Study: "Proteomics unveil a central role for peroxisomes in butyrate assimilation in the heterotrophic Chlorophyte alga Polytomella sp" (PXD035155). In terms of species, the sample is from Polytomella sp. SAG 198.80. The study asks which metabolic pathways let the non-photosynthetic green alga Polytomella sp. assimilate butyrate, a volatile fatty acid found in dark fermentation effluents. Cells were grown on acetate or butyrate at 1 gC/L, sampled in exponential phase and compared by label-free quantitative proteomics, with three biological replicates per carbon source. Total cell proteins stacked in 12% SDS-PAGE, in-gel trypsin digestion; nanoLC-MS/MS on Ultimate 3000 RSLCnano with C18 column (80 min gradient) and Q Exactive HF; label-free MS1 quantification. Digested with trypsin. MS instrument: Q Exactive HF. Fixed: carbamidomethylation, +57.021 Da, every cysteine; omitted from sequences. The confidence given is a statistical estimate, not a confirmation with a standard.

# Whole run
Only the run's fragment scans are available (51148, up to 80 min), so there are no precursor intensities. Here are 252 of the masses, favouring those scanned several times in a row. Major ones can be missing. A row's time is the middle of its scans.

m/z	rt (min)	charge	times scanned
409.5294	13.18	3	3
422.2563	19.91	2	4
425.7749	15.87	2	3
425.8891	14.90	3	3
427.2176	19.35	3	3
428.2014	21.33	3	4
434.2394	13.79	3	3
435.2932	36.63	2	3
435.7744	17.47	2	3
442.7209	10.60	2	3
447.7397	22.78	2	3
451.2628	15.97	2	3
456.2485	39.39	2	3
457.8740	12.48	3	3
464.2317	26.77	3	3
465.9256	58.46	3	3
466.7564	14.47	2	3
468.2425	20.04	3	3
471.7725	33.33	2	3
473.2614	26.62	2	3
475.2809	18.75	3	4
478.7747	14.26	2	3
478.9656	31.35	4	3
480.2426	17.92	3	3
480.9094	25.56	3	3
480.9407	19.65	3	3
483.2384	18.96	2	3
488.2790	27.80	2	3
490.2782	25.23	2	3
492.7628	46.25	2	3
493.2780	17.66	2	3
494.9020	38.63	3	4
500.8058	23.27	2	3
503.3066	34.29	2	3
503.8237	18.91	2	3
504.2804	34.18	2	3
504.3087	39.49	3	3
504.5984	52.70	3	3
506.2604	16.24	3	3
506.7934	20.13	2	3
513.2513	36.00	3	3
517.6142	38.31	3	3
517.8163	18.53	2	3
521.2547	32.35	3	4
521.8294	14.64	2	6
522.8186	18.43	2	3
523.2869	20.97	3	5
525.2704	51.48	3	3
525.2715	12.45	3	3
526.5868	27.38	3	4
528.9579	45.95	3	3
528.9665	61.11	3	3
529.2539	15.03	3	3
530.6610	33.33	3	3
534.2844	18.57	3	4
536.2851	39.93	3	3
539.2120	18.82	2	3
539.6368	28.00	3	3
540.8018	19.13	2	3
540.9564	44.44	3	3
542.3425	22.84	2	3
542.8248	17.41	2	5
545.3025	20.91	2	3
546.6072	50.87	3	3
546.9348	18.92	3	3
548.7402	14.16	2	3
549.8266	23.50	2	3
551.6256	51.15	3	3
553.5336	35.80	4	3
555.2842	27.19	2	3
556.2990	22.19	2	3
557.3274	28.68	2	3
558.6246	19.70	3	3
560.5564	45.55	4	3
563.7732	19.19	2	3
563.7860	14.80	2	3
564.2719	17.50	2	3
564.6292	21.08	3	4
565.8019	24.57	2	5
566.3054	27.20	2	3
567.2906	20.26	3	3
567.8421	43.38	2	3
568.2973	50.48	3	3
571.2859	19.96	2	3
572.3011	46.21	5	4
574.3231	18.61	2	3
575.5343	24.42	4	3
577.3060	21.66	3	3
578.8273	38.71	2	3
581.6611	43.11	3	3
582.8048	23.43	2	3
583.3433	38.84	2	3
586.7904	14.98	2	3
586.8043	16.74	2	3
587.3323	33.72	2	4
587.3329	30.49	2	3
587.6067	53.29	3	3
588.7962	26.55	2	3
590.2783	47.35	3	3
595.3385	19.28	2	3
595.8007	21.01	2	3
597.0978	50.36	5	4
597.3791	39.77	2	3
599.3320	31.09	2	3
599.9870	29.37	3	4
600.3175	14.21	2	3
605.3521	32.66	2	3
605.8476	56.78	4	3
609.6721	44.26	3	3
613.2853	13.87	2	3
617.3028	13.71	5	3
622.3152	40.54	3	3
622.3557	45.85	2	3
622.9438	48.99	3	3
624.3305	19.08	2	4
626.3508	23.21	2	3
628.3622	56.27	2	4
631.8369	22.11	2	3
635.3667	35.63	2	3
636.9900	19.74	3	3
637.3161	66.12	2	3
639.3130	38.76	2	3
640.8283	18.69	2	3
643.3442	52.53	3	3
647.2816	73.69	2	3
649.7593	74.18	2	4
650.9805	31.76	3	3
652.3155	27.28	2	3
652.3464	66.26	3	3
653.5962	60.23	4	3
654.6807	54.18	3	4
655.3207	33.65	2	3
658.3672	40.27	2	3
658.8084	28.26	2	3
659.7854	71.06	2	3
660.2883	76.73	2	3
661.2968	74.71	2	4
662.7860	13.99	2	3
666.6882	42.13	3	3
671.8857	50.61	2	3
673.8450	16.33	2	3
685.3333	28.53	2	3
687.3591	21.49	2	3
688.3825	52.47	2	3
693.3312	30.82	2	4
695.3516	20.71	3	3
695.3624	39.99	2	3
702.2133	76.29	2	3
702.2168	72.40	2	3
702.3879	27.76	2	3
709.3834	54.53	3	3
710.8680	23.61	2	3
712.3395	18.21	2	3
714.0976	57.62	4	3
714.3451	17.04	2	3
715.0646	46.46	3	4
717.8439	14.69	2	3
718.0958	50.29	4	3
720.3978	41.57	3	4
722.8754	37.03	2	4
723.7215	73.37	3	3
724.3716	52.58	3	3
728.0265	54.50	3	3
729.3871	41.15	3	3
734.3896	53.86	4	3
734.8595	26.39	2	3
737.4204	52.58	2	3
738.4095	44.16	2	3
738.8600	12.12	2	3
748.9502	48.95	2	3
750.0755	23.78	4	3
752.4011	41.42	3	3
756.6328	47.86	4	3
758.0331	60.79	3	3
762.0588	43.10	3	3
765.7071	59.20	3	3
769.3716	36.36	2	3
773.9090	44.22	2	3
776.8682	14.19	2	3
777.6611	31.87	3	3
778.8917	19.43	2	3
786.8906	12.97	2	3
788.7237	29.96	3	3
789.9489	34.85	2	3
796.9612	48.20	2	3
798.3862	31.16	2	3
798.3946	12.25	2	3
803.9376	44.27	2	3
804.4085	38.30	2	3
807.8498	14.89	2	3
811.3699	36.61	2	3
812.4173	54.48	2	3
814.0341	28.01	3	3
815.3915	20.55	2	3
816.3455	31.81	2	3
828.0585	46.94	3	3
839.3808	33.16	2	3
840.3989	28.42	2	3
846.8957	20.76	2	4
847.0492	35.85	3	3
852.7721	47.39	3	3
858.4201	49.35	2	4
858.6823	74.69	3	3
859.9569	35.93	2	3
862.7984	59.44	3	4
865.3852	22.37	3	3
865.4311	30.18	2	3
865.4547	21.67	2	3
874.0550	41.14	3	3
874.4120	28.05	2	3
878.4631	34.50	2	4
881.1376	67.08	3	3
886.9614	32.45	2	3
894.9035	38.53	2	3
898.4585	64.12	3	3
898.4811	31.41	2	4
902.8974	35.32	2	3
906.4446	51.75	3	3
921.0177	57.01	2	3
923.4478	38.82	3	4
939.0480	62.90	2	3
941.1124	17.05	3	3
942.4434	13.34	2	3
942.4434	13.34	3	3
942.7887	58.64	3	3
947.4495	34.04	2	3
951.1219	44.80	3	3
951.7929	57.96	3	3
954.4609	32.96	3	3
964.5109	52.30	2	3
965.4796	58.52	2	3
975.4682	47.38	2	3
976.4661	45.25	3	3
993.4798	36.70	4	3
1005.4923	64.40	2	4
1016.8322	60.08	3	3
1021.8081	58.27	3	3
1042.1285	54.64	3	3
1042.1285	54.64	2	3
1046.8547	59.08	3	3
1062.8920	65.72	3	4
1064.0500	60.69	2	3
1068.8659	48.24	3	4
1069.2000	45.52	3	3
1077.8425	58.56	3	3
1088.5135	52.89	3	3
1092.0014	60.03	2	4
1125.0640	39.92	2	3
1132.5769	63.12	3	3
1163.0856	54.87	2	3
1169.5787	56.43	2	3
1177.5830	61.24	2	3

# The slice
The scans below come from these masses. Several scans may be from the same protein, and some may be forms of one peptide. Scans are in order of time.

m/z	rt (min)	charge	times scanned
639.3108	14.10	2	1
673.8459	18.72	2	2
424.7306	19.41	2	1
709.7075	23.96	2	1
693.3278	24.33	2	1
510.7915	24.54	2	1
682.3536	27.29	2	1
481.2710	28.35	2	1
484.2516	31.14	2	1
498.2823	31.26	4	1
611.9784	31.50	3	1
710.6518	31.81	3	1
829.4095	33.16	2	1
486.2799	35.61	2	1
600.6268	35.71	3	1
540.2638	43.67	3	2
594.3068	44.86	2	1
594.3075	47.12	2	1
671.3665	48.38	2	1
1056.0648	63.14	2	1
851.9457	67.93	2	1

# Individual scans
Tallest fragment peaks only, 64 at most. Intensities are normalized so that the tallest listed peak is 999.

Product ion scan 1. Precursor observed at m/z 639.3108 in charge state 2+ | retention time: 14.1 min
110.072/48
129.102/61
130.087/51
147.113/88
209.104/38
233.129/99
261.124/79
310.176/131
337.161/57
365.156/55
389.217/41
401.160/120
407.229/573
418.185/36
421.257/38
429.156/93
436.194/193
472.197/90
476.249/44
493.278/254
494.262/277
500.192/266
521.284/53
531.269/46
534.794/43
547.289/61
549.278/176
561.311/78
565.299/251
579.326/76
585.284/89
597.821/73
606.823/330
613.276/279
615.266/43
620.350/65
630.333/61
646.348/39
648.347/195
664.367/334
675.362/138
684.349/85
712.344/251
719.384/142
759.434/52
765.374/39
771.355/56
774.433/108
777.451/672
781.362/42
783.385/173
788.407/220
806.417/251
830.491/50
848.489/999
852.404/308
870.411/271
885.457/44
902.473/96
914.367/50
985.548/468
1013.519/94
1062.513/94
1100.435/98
Best hit: TNCQVLINCR [fairly confident, 90%]
Source protein: Small nuclear ribonucleoprotein Sm D2 (PPAR00522_LOCUS1236, A0A7S0Y9V8, Polytomella parva)
Fragment matches:
y5	675.362
y6	774.433
y7	902.473
y8	1062.513
y7-NH3	885.457

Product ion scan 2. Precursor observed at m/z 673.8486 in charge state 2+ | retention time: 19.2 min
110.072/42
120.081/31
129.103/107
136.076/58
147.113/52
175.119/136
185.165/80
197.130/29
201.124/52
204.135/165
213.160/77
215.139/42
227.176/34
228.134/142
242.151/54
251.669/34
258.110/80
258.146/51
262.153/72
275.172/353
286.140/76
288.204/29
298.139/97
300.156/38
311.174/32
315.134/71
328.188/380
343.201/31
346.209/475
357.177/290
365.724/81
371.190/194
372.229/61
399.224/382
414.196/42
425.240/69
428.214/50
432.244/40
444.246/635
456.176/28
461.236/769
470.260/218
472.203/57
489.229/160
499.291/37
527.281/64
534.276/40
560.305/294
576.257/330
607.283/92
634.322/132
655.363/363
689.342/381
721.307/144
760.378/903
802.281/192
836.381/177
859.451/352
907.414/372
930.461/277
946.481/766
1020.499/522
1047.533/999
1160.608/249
Best hit: GQITSVALSPCGR at M+1 [fairly confident, 90%]; else GQ[Deamidated]ITSVALSPCGR [doubtful, 10%]
Source protein: Anaphase-promoting complex subunit 4 WD40 domain-containing protein (PPAR00522_LOCUS21298, A0A7S0VPH3, Polytomella parva)
Fragment matches (top candidate):
y1	175.119
y4	489.229
y5	576.257
y6	689.342
y7	760.378
y8	859.451
y9	946.481
y10	1047.533
y11	1160.608
y4-NH3	472.203
internal-SVA	258.146
internal-QIT	343.201

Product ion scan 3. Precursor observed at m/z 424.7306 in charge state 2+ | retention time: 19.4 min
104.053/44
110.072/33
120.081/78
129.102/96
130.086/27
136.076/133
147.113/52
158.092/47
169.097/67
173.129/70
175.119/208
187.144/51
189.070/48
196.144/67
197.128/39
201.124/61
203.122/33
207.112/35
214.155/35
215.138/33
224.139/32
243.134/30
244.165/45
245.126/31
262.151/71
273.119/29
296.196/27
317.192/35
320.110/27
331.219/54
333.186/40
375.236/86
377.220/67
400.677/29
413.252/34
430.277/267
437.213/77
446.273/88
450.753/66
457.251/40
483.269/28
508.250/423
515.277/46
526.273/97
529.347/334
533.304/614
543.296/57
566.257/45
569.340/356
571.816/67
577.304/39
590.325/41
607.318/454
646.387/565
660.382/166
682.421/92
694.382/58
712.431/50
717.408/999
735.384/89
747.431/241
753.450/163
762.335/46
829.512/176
Best hit: MGMVLAAR [fairly confident, 90%]
Source protein: MalT-like TPR region domain-containing protein (PPAR00522_LOCUS16851, A0A7S0YML5, Polytomella parva)
Fragment matches:
y1	175.119
y3	317.192
y4	430.277
y5	529.347
y6	660.382
y7	717.408
b2	189.070
b3	320.110
y1-NH3	158.092
y4-NH3	413.252
immonium M	104.053
Another precursor seems to contribute: VTISLTGR, 2+, precursor 423.76. Ions: b2 201.124, y3 333.186, y4 446.273, y5 533.304, y6 646.387, y7 747.431

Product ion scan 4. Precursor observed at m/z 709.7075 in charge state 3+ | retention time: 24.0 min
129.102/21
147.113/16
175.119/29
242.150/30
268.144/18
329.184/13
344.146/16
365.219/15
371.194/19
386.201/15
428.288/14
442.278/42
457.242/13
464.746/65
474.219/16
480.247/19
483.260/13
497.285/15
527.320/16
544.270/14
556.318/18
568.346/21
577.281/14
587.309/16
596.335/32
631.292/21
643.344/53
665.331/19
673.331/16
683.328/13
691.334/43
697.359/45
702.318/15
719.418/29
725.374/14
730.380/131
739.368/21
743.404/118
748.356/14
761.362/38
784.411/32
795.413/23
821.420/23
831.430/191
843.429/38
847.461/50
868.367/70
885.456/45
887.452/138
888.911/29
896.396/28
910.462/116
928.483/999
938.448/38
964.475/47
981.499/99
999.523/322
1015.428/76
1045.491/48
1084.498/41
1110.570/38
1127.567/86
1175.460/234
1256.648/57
Best hit: IQELGQSIGQSHMLVQGATK at M+2 [leaning, 70%]; else anything else [doubtful, 30%]
Source protein: MalT-like TPR region domain-containing protein (PPAR00522_LOCUS16851, A0A7S0YML5, Polytomella parva), if the peptide is right
Fragment matches:
y1	147.113
y8	847.461
y12	1256.648
y16^2+	821.420
b2	242.150
b3	371.194
y1-H2O	129.102
y15-NH3^2+	784.411
b7-NH3	739.368
b19-NH3^2+	981.499

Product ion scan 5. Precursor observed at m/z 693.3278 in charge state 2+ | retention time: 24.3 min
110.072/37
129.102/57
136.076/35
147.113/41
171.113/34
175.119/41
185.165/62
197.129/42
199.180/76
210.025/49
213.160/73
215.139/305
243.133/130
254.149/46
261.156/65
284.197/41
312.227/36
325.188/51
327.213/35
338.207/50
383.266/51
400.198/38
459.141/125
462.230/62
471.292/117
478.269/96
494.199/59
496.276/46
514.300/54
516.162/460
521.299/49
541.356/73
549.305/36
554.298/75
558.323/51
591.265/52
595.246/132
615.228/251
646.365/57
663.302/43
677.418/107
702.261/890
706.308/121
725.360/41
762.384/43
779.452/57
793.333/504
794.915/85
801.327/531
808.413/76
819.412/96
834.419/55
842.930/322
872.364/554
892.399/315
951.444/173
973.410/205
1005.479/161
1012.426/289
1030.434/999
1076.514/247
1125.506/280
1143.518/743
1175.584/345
Best hit: no reliable match

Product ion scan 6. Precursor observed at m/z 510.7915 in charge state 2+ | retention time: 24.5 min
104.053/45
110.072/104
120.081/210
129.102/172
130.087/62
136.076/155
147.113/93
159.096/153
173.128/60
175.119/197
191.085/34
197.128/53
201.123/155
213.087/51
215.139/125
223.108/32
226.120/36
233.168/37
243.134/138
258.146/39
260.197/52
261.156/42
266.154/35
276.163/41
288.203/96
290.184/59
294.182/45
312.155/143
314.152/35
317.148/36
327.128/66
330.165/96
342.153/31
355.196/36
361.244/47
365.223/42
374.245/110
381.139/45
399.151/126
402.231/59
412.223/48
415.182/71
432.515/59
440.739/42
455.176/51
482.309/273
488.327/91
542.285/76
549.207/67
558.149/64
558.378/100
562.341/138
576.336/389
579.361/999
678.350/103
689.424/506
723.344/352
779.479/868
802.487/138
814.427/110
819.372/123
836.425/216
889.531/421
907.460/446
Best hit: MSIITNTLK [confident, 99%]
Source protein: ZN622/Rei1/Reh1 zinc finger C2H2-type domain-containing protein (PPAR00522_LOCUS10025, A0A7S0UW75, Polytomella parva)
Fragment matches:
y1	147.113
y2	260.197
y3	361.244
y5	576.336
y6	689.424
y8	889.531
y1-H2O	129.102
y1-NH3	130.087
b3-H2O	314.152
a2	191.085
internal-TNT	317.148
immonium M	104.053
Another precursor seems to contribute: IESLPPPLR, 2+, precursor 511.31. Ions: y1 175.119, b2 243.134, y2 288.203, b3 330.165, y4 482.309, y5 579.361, y7 779.479

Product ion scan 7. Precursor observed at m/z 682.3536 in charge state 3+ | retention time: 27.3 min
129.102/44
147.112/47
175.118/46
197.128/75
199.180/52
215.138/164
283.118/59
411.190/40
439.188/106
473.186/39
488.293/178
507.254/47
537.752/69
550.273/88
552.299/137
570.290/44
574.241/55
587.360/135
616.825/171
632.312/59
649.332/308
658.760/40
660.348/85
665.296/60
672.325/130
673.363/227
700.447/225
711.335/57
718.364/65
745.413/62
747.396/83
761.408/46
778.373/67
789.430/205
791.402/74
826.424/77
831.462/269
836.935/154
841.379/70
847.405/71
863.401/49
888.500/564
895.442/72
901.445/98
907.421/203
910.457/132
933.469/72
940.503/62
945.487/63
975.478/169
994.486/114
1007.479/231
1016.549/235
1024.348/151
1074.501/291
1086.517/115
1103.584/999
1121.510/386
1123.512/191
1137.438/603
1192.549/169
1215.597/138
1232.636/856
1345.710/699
Best hit: not identified

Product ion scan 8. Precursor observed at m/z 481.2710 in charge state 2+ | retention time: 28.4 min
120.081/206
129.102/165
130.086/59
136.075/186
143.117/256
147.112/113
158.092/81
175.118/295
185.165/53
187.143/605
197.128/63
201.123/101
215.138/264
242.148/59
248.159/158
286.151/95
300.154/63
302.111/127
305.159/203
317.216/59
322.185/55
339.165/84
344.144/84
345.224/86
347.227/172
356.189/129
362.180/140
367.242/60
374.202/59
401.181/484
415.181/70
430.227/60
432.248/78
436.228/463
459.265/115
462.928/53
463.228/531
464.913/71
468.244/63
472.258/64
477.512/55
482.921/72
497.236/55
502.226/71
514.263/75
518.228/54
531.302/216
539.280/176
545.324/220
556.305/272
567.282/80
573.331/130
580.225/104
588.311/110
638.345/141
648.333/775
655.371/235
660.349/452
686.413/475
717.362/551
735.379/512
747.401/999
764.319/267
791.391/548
Best hit: TLVWDVTK [fairly confident, 95%]
Source protein: Protein transport protein SEC31 (PPAR00522_LOCUS7136, A0A7S0YDQ5, Polytomella parva)
Fragment matches:
y1	147.112
y2	248.159
y3	347.227
y5	648.333
y6	747.401
y6^2+	374.202
b2	215.138
y1-H2O	129.102
y1-NH3	130.086
b2-H2O	197.128
a2	187.143
internal-VWD	401.181
internal-WDVT	502.226
internal-LVWD	514.263

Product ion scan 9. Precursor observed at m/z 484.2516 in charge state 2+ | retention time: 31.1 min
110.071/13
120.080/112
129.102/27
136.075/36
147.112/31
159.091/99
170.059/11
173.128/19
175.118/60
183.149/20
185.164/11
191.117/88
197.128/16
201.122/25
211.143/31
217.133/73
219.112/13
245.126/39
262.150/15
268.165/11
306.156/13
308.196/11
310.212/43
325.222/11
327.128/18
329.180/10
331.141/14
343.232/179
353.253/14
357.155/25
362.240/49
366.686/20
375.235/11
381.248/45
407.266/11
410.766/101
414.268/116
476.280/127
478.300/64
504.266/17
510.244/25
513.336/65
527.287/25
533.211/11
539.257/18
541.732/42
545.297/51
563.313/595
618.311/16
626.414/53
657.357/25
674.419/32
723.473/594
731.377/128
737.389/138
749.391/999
Best hit: AFWSTLSR [confident, 99%]
Source protein: Lysosomal Pro-X carboxypeptidase (PPAR00522_LOCUS14223, A0A7S0V7F5, Polytomella parva)
Fragment matches:
y1	175.118
y2	262.150
y3	375.235
y4	476.280
y5	563.313
y6	749.391
b2	219.112
y2-NH3	245.126
y5-H2O	545.297
y6-H2O	731.377
y6-NH3^2+	366.686
a2	191.117
internal-LS-CO	173.128
internal-LS	201.122
immonium F	120.080
immonium W	159.091

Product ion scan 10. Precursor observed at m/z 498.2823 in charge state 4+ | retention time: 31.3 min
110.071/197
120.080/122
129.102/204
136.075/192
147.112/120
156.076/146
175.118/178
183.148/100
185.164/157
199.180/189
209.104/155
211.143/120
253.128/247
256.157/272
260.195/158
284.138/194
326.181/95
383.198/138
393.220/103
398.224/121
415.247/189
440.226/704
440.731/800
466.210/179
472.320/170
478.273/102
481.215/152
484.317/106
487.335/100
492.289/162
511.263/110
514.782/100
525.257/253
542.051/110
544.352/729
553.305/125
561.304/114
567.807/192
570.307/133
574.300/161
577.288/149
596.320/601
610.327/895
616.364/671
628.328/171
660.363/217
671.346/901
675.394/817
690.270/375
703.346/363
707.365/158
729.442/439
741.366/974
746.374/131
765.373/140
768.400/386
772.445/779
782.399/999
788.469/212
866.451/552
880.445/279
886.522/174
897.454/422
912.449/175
Best hit: LVHAAIEKDFHIGEGLLK [fairly confident, 90%]
Source protein: MalT-like TPR region domain-containing protein (PPAR00522_LOCUS16851, A0A7S0YML5, Polytomella parva)
Fragment matches:
y1	147.112
y2	260.195
y6	616.364
y7	729.442
b5	492.289
y1-H2O	129.102
a2	185.164
immonium H	110.071
immonium F	120.080

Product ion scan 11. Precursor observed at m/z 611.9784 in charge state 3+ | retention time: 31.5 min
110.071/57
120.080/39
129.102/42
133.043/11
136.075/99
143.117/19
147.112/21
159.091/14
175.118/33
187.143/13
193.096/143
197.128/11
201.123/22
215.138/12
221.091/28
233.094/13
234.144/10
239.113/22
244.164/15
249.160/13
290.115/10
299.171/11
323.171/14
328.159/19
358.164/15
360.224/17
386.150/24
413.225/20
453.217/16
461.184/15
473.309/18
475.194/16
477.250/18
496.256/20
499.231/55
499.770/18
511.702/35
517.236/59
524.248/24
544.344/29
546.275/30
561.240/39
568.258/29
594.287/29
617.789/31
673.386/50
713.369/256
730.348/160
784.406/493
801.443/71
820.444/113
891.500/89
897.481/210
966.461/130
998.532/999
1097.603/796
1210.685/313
Best hit: GYGGGTMLVTLATAQHTR [confident, 99%]
Source protein: MalT-like TPR region domain-containing protein (PPAR00522_LOCUS16851, A0A7S0YML5, Polytomella parva)
Fragment matches:
y1	175.118
y3	413.225
y6	713.369
y7	784.406
y8	897.481
y9	998.532
y9^2+	499.770
y10	1097.603
y11	1210.685
b2	221.091
b6-H2O	475.194
a2	193.096
internal-TL-CO	187.143
internal-TL-H2O	197.128
internal-VT	201.123
internal-TL	215.138
internal-TM	233.094
internal-HT	239.113
internal-GTM	290.115
immonium H	110.071
immonium Y	136.075

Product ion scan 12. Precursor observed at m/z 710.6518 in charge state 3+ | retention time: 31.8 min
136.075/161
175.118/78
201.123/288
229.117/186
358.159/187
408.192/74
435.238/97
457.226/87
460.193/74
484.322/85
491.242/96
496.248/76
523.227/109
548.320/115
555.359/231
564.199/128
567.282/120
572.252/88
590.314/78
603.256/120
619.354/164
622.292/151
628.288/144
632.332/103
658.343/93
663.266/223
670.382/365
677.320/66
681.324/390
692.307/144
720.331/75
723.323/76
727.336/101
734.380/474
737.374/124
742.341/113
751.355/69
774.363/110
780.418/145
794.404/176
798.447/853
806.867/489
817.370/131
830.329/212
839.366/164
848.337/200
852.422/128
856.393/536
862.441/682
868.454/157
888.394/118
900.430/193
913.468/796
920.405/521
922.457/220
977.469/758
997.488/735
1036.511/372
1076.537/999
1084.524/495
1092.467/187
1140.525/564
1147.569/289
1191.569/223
Best hit: unassigned

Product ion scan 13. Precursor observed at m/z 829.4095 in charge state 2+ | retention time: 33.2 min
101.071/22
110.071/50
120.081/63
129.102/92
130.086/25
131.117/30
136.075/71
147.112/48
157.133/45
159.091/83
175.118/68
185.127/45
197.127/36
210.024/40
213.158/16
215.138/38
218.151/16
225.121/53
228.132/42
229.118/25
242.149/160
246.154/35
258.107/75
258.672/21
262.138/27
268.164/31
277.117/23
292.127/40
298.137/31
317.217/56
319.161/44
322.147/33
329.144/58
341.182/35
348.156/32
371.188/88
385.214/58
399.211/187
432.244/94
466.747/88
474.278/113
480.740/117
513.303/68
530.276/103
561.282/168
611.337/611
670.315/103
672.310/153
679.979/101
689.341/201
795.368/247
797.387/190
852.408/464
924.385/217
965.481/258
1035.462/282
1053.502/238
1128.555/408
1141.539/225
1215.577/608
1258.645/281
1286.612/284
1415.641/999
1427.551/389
Best hit: IQEASYIYQELGDK at M+1 [confident, 99%]
Source protein: Coatomer subunit epsilon (PPAR00522_LOCUS17891, A0A7S0VBN2, Polytomella parva)
Fragment matches:
y1	147.112
y2	262.138
y3	319.161
y4	432.244
y5	561.282
y6	689.341
y7	852.408
y8	965.481
y9	1128.555
y10	1215.577
y11	1286.612
y12	1415.641
b2	242.149
b3	371.188
y1-H2O	129.102
y1-NH3	130.086
y6-NH3	672.310
b2-NH3	225.121
internal-QE	258.107
internal-YQ	292.127
internal-QEA	329.144
immonium Q	101.071
immonium Y	136.075

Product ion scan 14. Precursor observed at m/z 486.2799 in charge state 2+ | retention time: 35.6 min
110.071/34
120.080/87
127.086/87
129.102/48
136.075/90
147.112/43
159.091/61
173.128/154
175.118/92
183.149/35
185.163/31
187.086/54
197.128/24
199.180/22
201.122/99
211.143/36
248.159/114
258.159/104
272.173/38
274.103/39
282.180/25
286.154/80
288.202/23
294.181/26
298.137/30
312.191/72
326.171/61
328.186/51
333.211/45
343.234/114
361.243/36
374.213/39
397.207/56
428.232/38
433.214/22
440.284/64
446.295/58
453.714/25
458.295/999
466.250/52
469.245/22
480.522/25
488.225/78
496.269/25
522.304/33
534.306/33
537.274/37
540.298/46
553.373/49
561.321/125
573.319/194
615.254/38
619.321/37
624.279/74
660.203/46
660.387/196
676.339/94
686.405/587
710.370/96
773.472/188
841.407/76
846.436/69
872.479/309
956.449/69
Best hit: VWLDPLTK [confident, 99%]
Source protein: ZN622/Rei1/Reh1 zinc finger C2H2-type domain-containing protein (PPAR00522_LOCUS10025, A0A7S0UW75, Polytomella parva)
Fragment matches:
y1	147.112
y2	248.159
y3	361.243
y4	458.295
y5	573.319
y6	686.405
y7	872.479
b2	286.154
y1-H2O	129.102
y3-H2O	343.234
y4-H2O	440.284
y7-NH3^2+	428.232
a2	258.159
internal-PL-CO	183.149
internal-PL	211.143
internal-PLT-H2O	294.181
internal-PLT	312.191
internal-LDP	326.171
immonium W	159.091

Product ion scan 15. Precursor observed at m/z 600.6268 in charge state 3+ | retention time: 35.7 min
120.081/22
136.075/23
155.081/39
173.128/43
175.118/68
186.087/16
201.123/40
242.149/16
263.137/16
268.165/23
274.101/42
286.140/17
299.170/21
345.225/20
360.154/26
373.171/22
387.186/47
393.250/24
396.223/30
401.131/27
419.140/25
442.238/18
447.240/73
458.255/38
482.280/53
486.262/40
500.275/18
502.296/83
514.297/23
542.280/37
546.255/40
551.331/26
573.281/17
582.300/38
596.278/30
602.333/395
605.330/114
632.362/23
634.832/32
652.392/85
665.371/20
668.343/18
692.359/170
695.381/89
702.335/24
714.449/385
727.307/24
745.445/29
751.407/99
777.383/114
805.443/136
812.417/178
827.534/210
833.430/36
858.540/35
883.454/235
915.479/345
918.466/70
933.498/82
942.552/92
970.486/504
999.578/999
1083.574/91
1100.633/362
Best hit: DSDTLANLSACGLHLGR [confident, 99%]
Source protein: Coatomer subunit epsilon (PPAR00522_LOCUS17891, A0A7S0VBN2, Polytomella parva)
Fragment matches:
y1	175.118
y3	345.225
y4	482.280
y6	652.392
y7	812.417
y8	883.454
y8^2+	442.238
y9	970.486
y10	1083.574
y10^2+	542.280
y12^2+	634.832
b4	419.140
b4-H2O	401.131
internal-LAN	299.170

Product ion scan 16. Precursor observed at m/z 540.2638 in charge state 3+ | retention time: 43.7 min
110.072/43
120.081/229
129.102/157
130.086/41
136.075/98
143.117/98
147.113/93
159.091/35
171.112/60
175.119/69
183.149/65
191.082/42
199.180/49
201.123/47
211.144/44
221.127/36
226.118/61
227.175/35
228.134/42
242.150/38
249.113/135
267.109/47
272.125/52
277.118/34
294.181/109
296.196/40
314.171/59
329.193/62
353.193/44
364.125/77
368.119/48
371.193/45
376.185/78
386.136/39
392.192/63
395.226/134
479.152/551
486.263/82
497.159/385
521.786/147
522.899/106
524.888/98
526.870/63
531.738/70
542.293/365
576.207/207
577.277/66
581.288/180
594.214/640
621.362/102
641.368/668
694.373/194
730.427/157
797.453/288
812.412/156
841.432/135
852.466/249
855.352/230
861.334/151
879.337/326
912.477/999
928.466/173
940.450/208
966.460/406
Best hit: EHDDPLDGVVFTFK [confident, 99%]
Source protein: Uncharacterized protein (PPAR00522_LOCUS15370, A0A7S0YIJ2, Polytomella parva)
Fragment matches:
y1	147.113
y2	294.181
y3	395.226
y4	542.293
y5	641.368
y7	797.453
y8	912.477
b2	267.109
b4	497.159
b5	594.214
b8	879.337
y1-H2O	129.102
y1-NH3	130.086
b3-H2O	364.125
b4-H2O	479.152
b5-H2O	576.207
b8-H2O	861.334
internal-PL-CO	183.149
internal-PL	211.144
internal-DGV	272.125
internal-HDD	368.119
internal-DGVV	371.193
immonium H	110.072
immonium F	120.081

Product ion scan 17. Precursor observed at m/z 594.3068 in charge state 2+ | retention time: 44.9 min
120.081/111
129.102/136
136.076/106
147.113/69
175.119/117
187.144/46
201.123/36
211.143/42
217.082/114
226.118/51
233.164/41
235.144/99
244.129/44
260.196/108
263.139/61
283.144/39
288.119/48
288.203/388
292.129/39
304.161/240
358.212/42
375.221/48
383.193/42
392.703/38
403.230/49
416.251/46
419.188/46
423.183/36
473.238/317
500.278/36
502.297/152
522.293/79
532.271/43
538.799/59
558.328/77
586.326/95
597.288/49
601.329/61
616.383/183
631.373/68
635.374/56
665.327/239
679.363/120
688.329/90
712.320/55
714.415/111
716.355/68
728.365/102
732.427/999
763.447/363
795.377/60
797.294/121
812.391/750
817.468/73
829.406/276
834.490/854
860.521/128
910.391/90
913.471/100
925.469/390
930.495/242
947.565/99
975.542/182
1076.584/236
Best hit: VYIFFVDER [confident, 99%]
Source protein: Probable 6-phosphogluconolactonase (PPAR00522_LOCUS6263, A0A7S0URK9, Polytomella parva)
Fragment matches:
y1	175.119
y2	304.161
y3	419.188
y5	665.327
y6	812.391
y7	925.469
b2	263.139
b3-H2O	358.212
a2	235.144
immonium F	120.081
immonium Y	136.076

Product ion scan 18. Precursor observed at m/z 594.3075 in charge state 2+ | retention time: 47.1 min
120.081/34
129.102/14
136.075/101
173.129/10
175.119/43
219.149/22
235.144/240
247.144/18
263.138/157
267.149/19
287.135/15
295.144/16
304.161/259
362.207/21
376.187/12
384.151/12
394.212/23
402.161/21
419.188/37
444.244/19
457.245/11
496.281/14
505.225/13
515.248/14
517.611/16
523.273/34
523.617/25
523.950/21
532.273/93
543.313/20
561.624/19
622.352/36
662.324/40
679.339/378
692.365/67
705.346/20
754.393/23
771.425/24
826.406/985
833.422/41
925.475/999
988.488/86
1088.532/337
The same precursor as scan 17, but 2 min later. The peaks in common include scan 17's b2, y1, y2, y3 and y7.
Best hit: VYIFFVDER [confident, 98%]
Source protein: Probable 6-phosphogluconolactonase (PPAR00522_LOCUS6263, A0A7S0URK9, Polytomella parva)
Fragment matches:
y1	175.119
y2	304.161
y3	419.188
y7	925.475
y8	1088.532
b2	263.138
y2-NH3	287.135
y3-NH3	402.161
a2	235.144
internal-FV-CO	219.149
internal-FV	247.144
internal-FF-CO	267.149
internal-FF	295.144
internal-FFV	394.212
immonium F	120.081
immonium Y	136.075

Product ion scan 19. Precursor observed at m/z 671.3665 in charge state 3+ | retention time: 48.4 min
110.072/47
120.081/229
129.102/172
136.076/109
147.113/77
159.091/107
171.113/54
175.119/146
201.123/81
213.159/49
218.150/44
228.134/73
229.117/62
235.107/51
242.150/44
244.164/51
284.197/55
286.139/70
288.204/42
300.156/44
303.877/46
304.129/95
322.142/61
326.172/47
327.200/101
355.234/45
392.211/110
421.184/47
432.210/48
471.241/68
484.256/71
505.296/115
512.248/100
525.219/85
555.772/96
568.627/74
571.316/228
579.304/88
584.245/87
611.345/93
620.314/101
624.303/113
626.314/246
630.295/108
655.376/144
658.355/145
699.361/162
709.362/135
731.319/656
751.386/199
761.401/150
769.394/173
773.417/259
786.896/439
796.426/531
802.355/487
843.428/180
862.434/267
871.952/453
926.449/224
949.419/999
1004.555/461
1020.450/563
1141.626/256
Best hit: GVLGLAWSSHDASLLLSSAK [confident, 99%]
Source protein: Protein transport protein SEC31 (PPAR00522_LOCUS7136, A0A7S0YDQ5, Polytomella parva)
Fragment matches:
y1	147.113
y2	218.150
y4	392.211
y5	505.296
y10	1004.555
y11	1141.626
y11^2+	571.316
y13^2+	658.355
y14^2+	751.386
y15^2+	786.896
y17^2+	871.952
b4	327.200
y2-NH3	201.123
a2	129.102
internal-GLA	242.150
internal-LGL	284.197
internal-LGLA	355.234
immonium H	110.072
immonium W	159.091

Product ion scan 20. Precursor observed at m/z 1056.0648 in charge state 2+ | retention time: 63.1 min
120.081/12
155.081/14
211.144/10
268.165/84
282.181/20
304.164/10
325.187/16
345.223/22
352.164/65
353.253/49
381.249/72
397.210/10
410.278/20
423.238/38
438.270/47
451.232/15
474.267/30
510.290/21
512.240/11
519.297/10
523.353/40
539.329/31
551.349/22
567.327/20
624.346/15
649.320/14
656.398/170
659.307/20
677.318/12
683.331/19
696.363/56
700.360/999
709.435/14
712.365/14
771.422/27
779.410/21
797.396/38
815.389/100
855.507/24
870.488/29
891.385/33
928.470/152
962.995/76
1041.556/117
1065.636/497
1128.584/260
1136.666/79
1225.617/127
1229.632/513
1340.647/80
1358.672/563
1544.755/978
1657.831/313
Best hit: FGFVIPDSTYLVDPEGLIK at M+1 [leaning, 75%]; else anything else [doubtful, 25%]
Source protein: ZN622/Rei1/Reh1 zinc finger C2H2-type domain-containing protein (PPAR00522_LOCUS10025, A0A7S0UW75, Polytomella parva), if the peptide is right
Fragment matches:
y6	656.398
y7	771.422
y8	870.488
y11^2+	624.346
b3	352.164
b4	451.232
a4	423.238
immonium F	120.081

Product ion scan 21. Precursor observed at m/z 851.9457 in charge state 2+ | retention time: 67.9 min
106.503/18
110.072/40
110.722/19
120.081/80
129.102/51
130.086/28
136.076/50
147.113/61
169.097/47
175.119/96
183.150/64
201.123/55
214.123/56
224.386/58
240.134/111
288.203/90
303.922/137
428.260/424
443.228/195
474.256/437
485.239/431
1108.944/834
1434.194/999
Best hit: no confident match

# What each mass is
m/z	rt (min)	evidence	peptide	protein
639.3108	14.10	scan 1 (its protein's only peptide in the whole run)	TNCQVLINCR	Small nuclear ribonucleoprotein Sm D2 (A0A7S0Y9V8) (rests on one peptide)
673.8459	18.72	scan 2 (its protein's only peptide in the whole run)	GQITSVALSPCGR at M+1	Anaphase-promoting complex subunit 4 WD40 domain-containing protein (A0A7S0VPH3) (rests on one peptide)
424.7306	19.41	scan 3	MGMVLAAR	MalT-like TPR region domain-containing protein (A0A7S0YML5)
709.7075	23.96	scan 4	IQELGQSIGQSHMLVQGATK at M+2 (uncertain)	MalT-like TPR region domain-containing protein (A0A7S0YML5), if the peptide is right
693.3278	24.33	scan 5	unknown	-
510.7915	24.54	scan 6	MSIITNTLK	ZN622/Rei1/Reh1 zinc finger C2H2-type domain-containing protein (A0A7S0UW75)
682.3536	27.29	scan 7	unknown	-
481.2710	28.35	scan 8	TLVWDVTK	Protein transport protein SEC31 (A0A7S0YDQ5)
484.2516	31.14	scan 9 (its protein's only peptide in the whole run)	AFWSTLSR	Lysosomal Pro-X carboxypeptidase (A0A7S0V7F5) (rests on one peptide)
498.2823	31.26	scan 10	LVHAAIEKDFHIGEGLLK	MalT-like TPR region domain-containing protein (A0A7S0YML5)
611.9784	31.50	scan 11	GYGGGTMLVTLATAQHTR	MalT-like TPR region domain-containing protein (A0A7S0YML5)
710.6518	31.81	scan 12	unknown	-
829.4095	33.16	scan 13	IQEASYIYQELGDK at M+1	Coatomer subunit epsilon (A0A7S0VBN2)
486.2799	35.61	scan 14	VWLDPLTK	ZN622/Rei1/Reh1 zinc finger C2H2-type domain-containing protein (A0A7S0UW75)
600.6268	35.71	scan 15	DSDTLANLSACGLHLGR	Coatomer subunit epsilon (A0A7S0VBN2)
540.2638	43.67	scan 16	EHDDPLDGVVFTFK	Uncharacterized protein (A0A7S0YIJ2)
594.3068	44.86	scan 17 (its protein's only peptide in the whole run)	VYIFFVDER	Probable 6-phosphogluconolactonase (A0A7S0URK9) (rests on one peptide)
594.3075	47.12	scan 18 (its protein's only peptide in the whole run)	VYIFFVDER	Probable 6-phosphogluconolactonase (A0A7S0URK9) (rests on one peptide)
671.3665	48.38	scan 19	GVLGLAWSSHDASLLLSSAK	Protein transport protein SEC31 (A0A7S0YDQ5)
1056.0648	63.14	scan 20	FGFVIPDSTYLVDPEGLIK at M+1 (uncertain)	ZN622/Rei1/Reh1 zinc finger C2H2-type domain-containing protein (A0A7S0UW75), if the peptide is right
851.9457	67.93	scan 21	unknown	-

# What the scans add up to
- Scans 3, 10 and 11: 3 peptides of MalT-like TPR region domain-containing protein (PPAR00522_LOCUS16851, A0A7S0YML5, Polytomella parva). These scans cover residues 260-295 and 362-369 of its 464 residues. Scan 4 may belong here too.
- Scans 6 and 14: 2 peptides of ZN622/Rei1/Reh1 zinc finger C2H2-type domain-containing protein (PPAR00522_LOCUS10025, A0A7S0UW75, Polytomella parva). These scans cover residues 68-75 and 484-492 of its 500 residues. Scan 20 may belong here too.
- Scans 8 and 19: 2 peptides of Protein transport protein SEC31 (PPAR00522_LOCUS7136, A0A7S0YDQ5, Polytomella parva). These scans cover residues 274-293 and 297-304 of its 692 residues.
- Scans 13 and 15: 2 peptides of Coatomer subunit epsilon (PPAR00522_LOCUS17891, A0A7S0VBN2, Polytomella parva). These scans cover residues 184-197 and 235-251 of its 288 residues.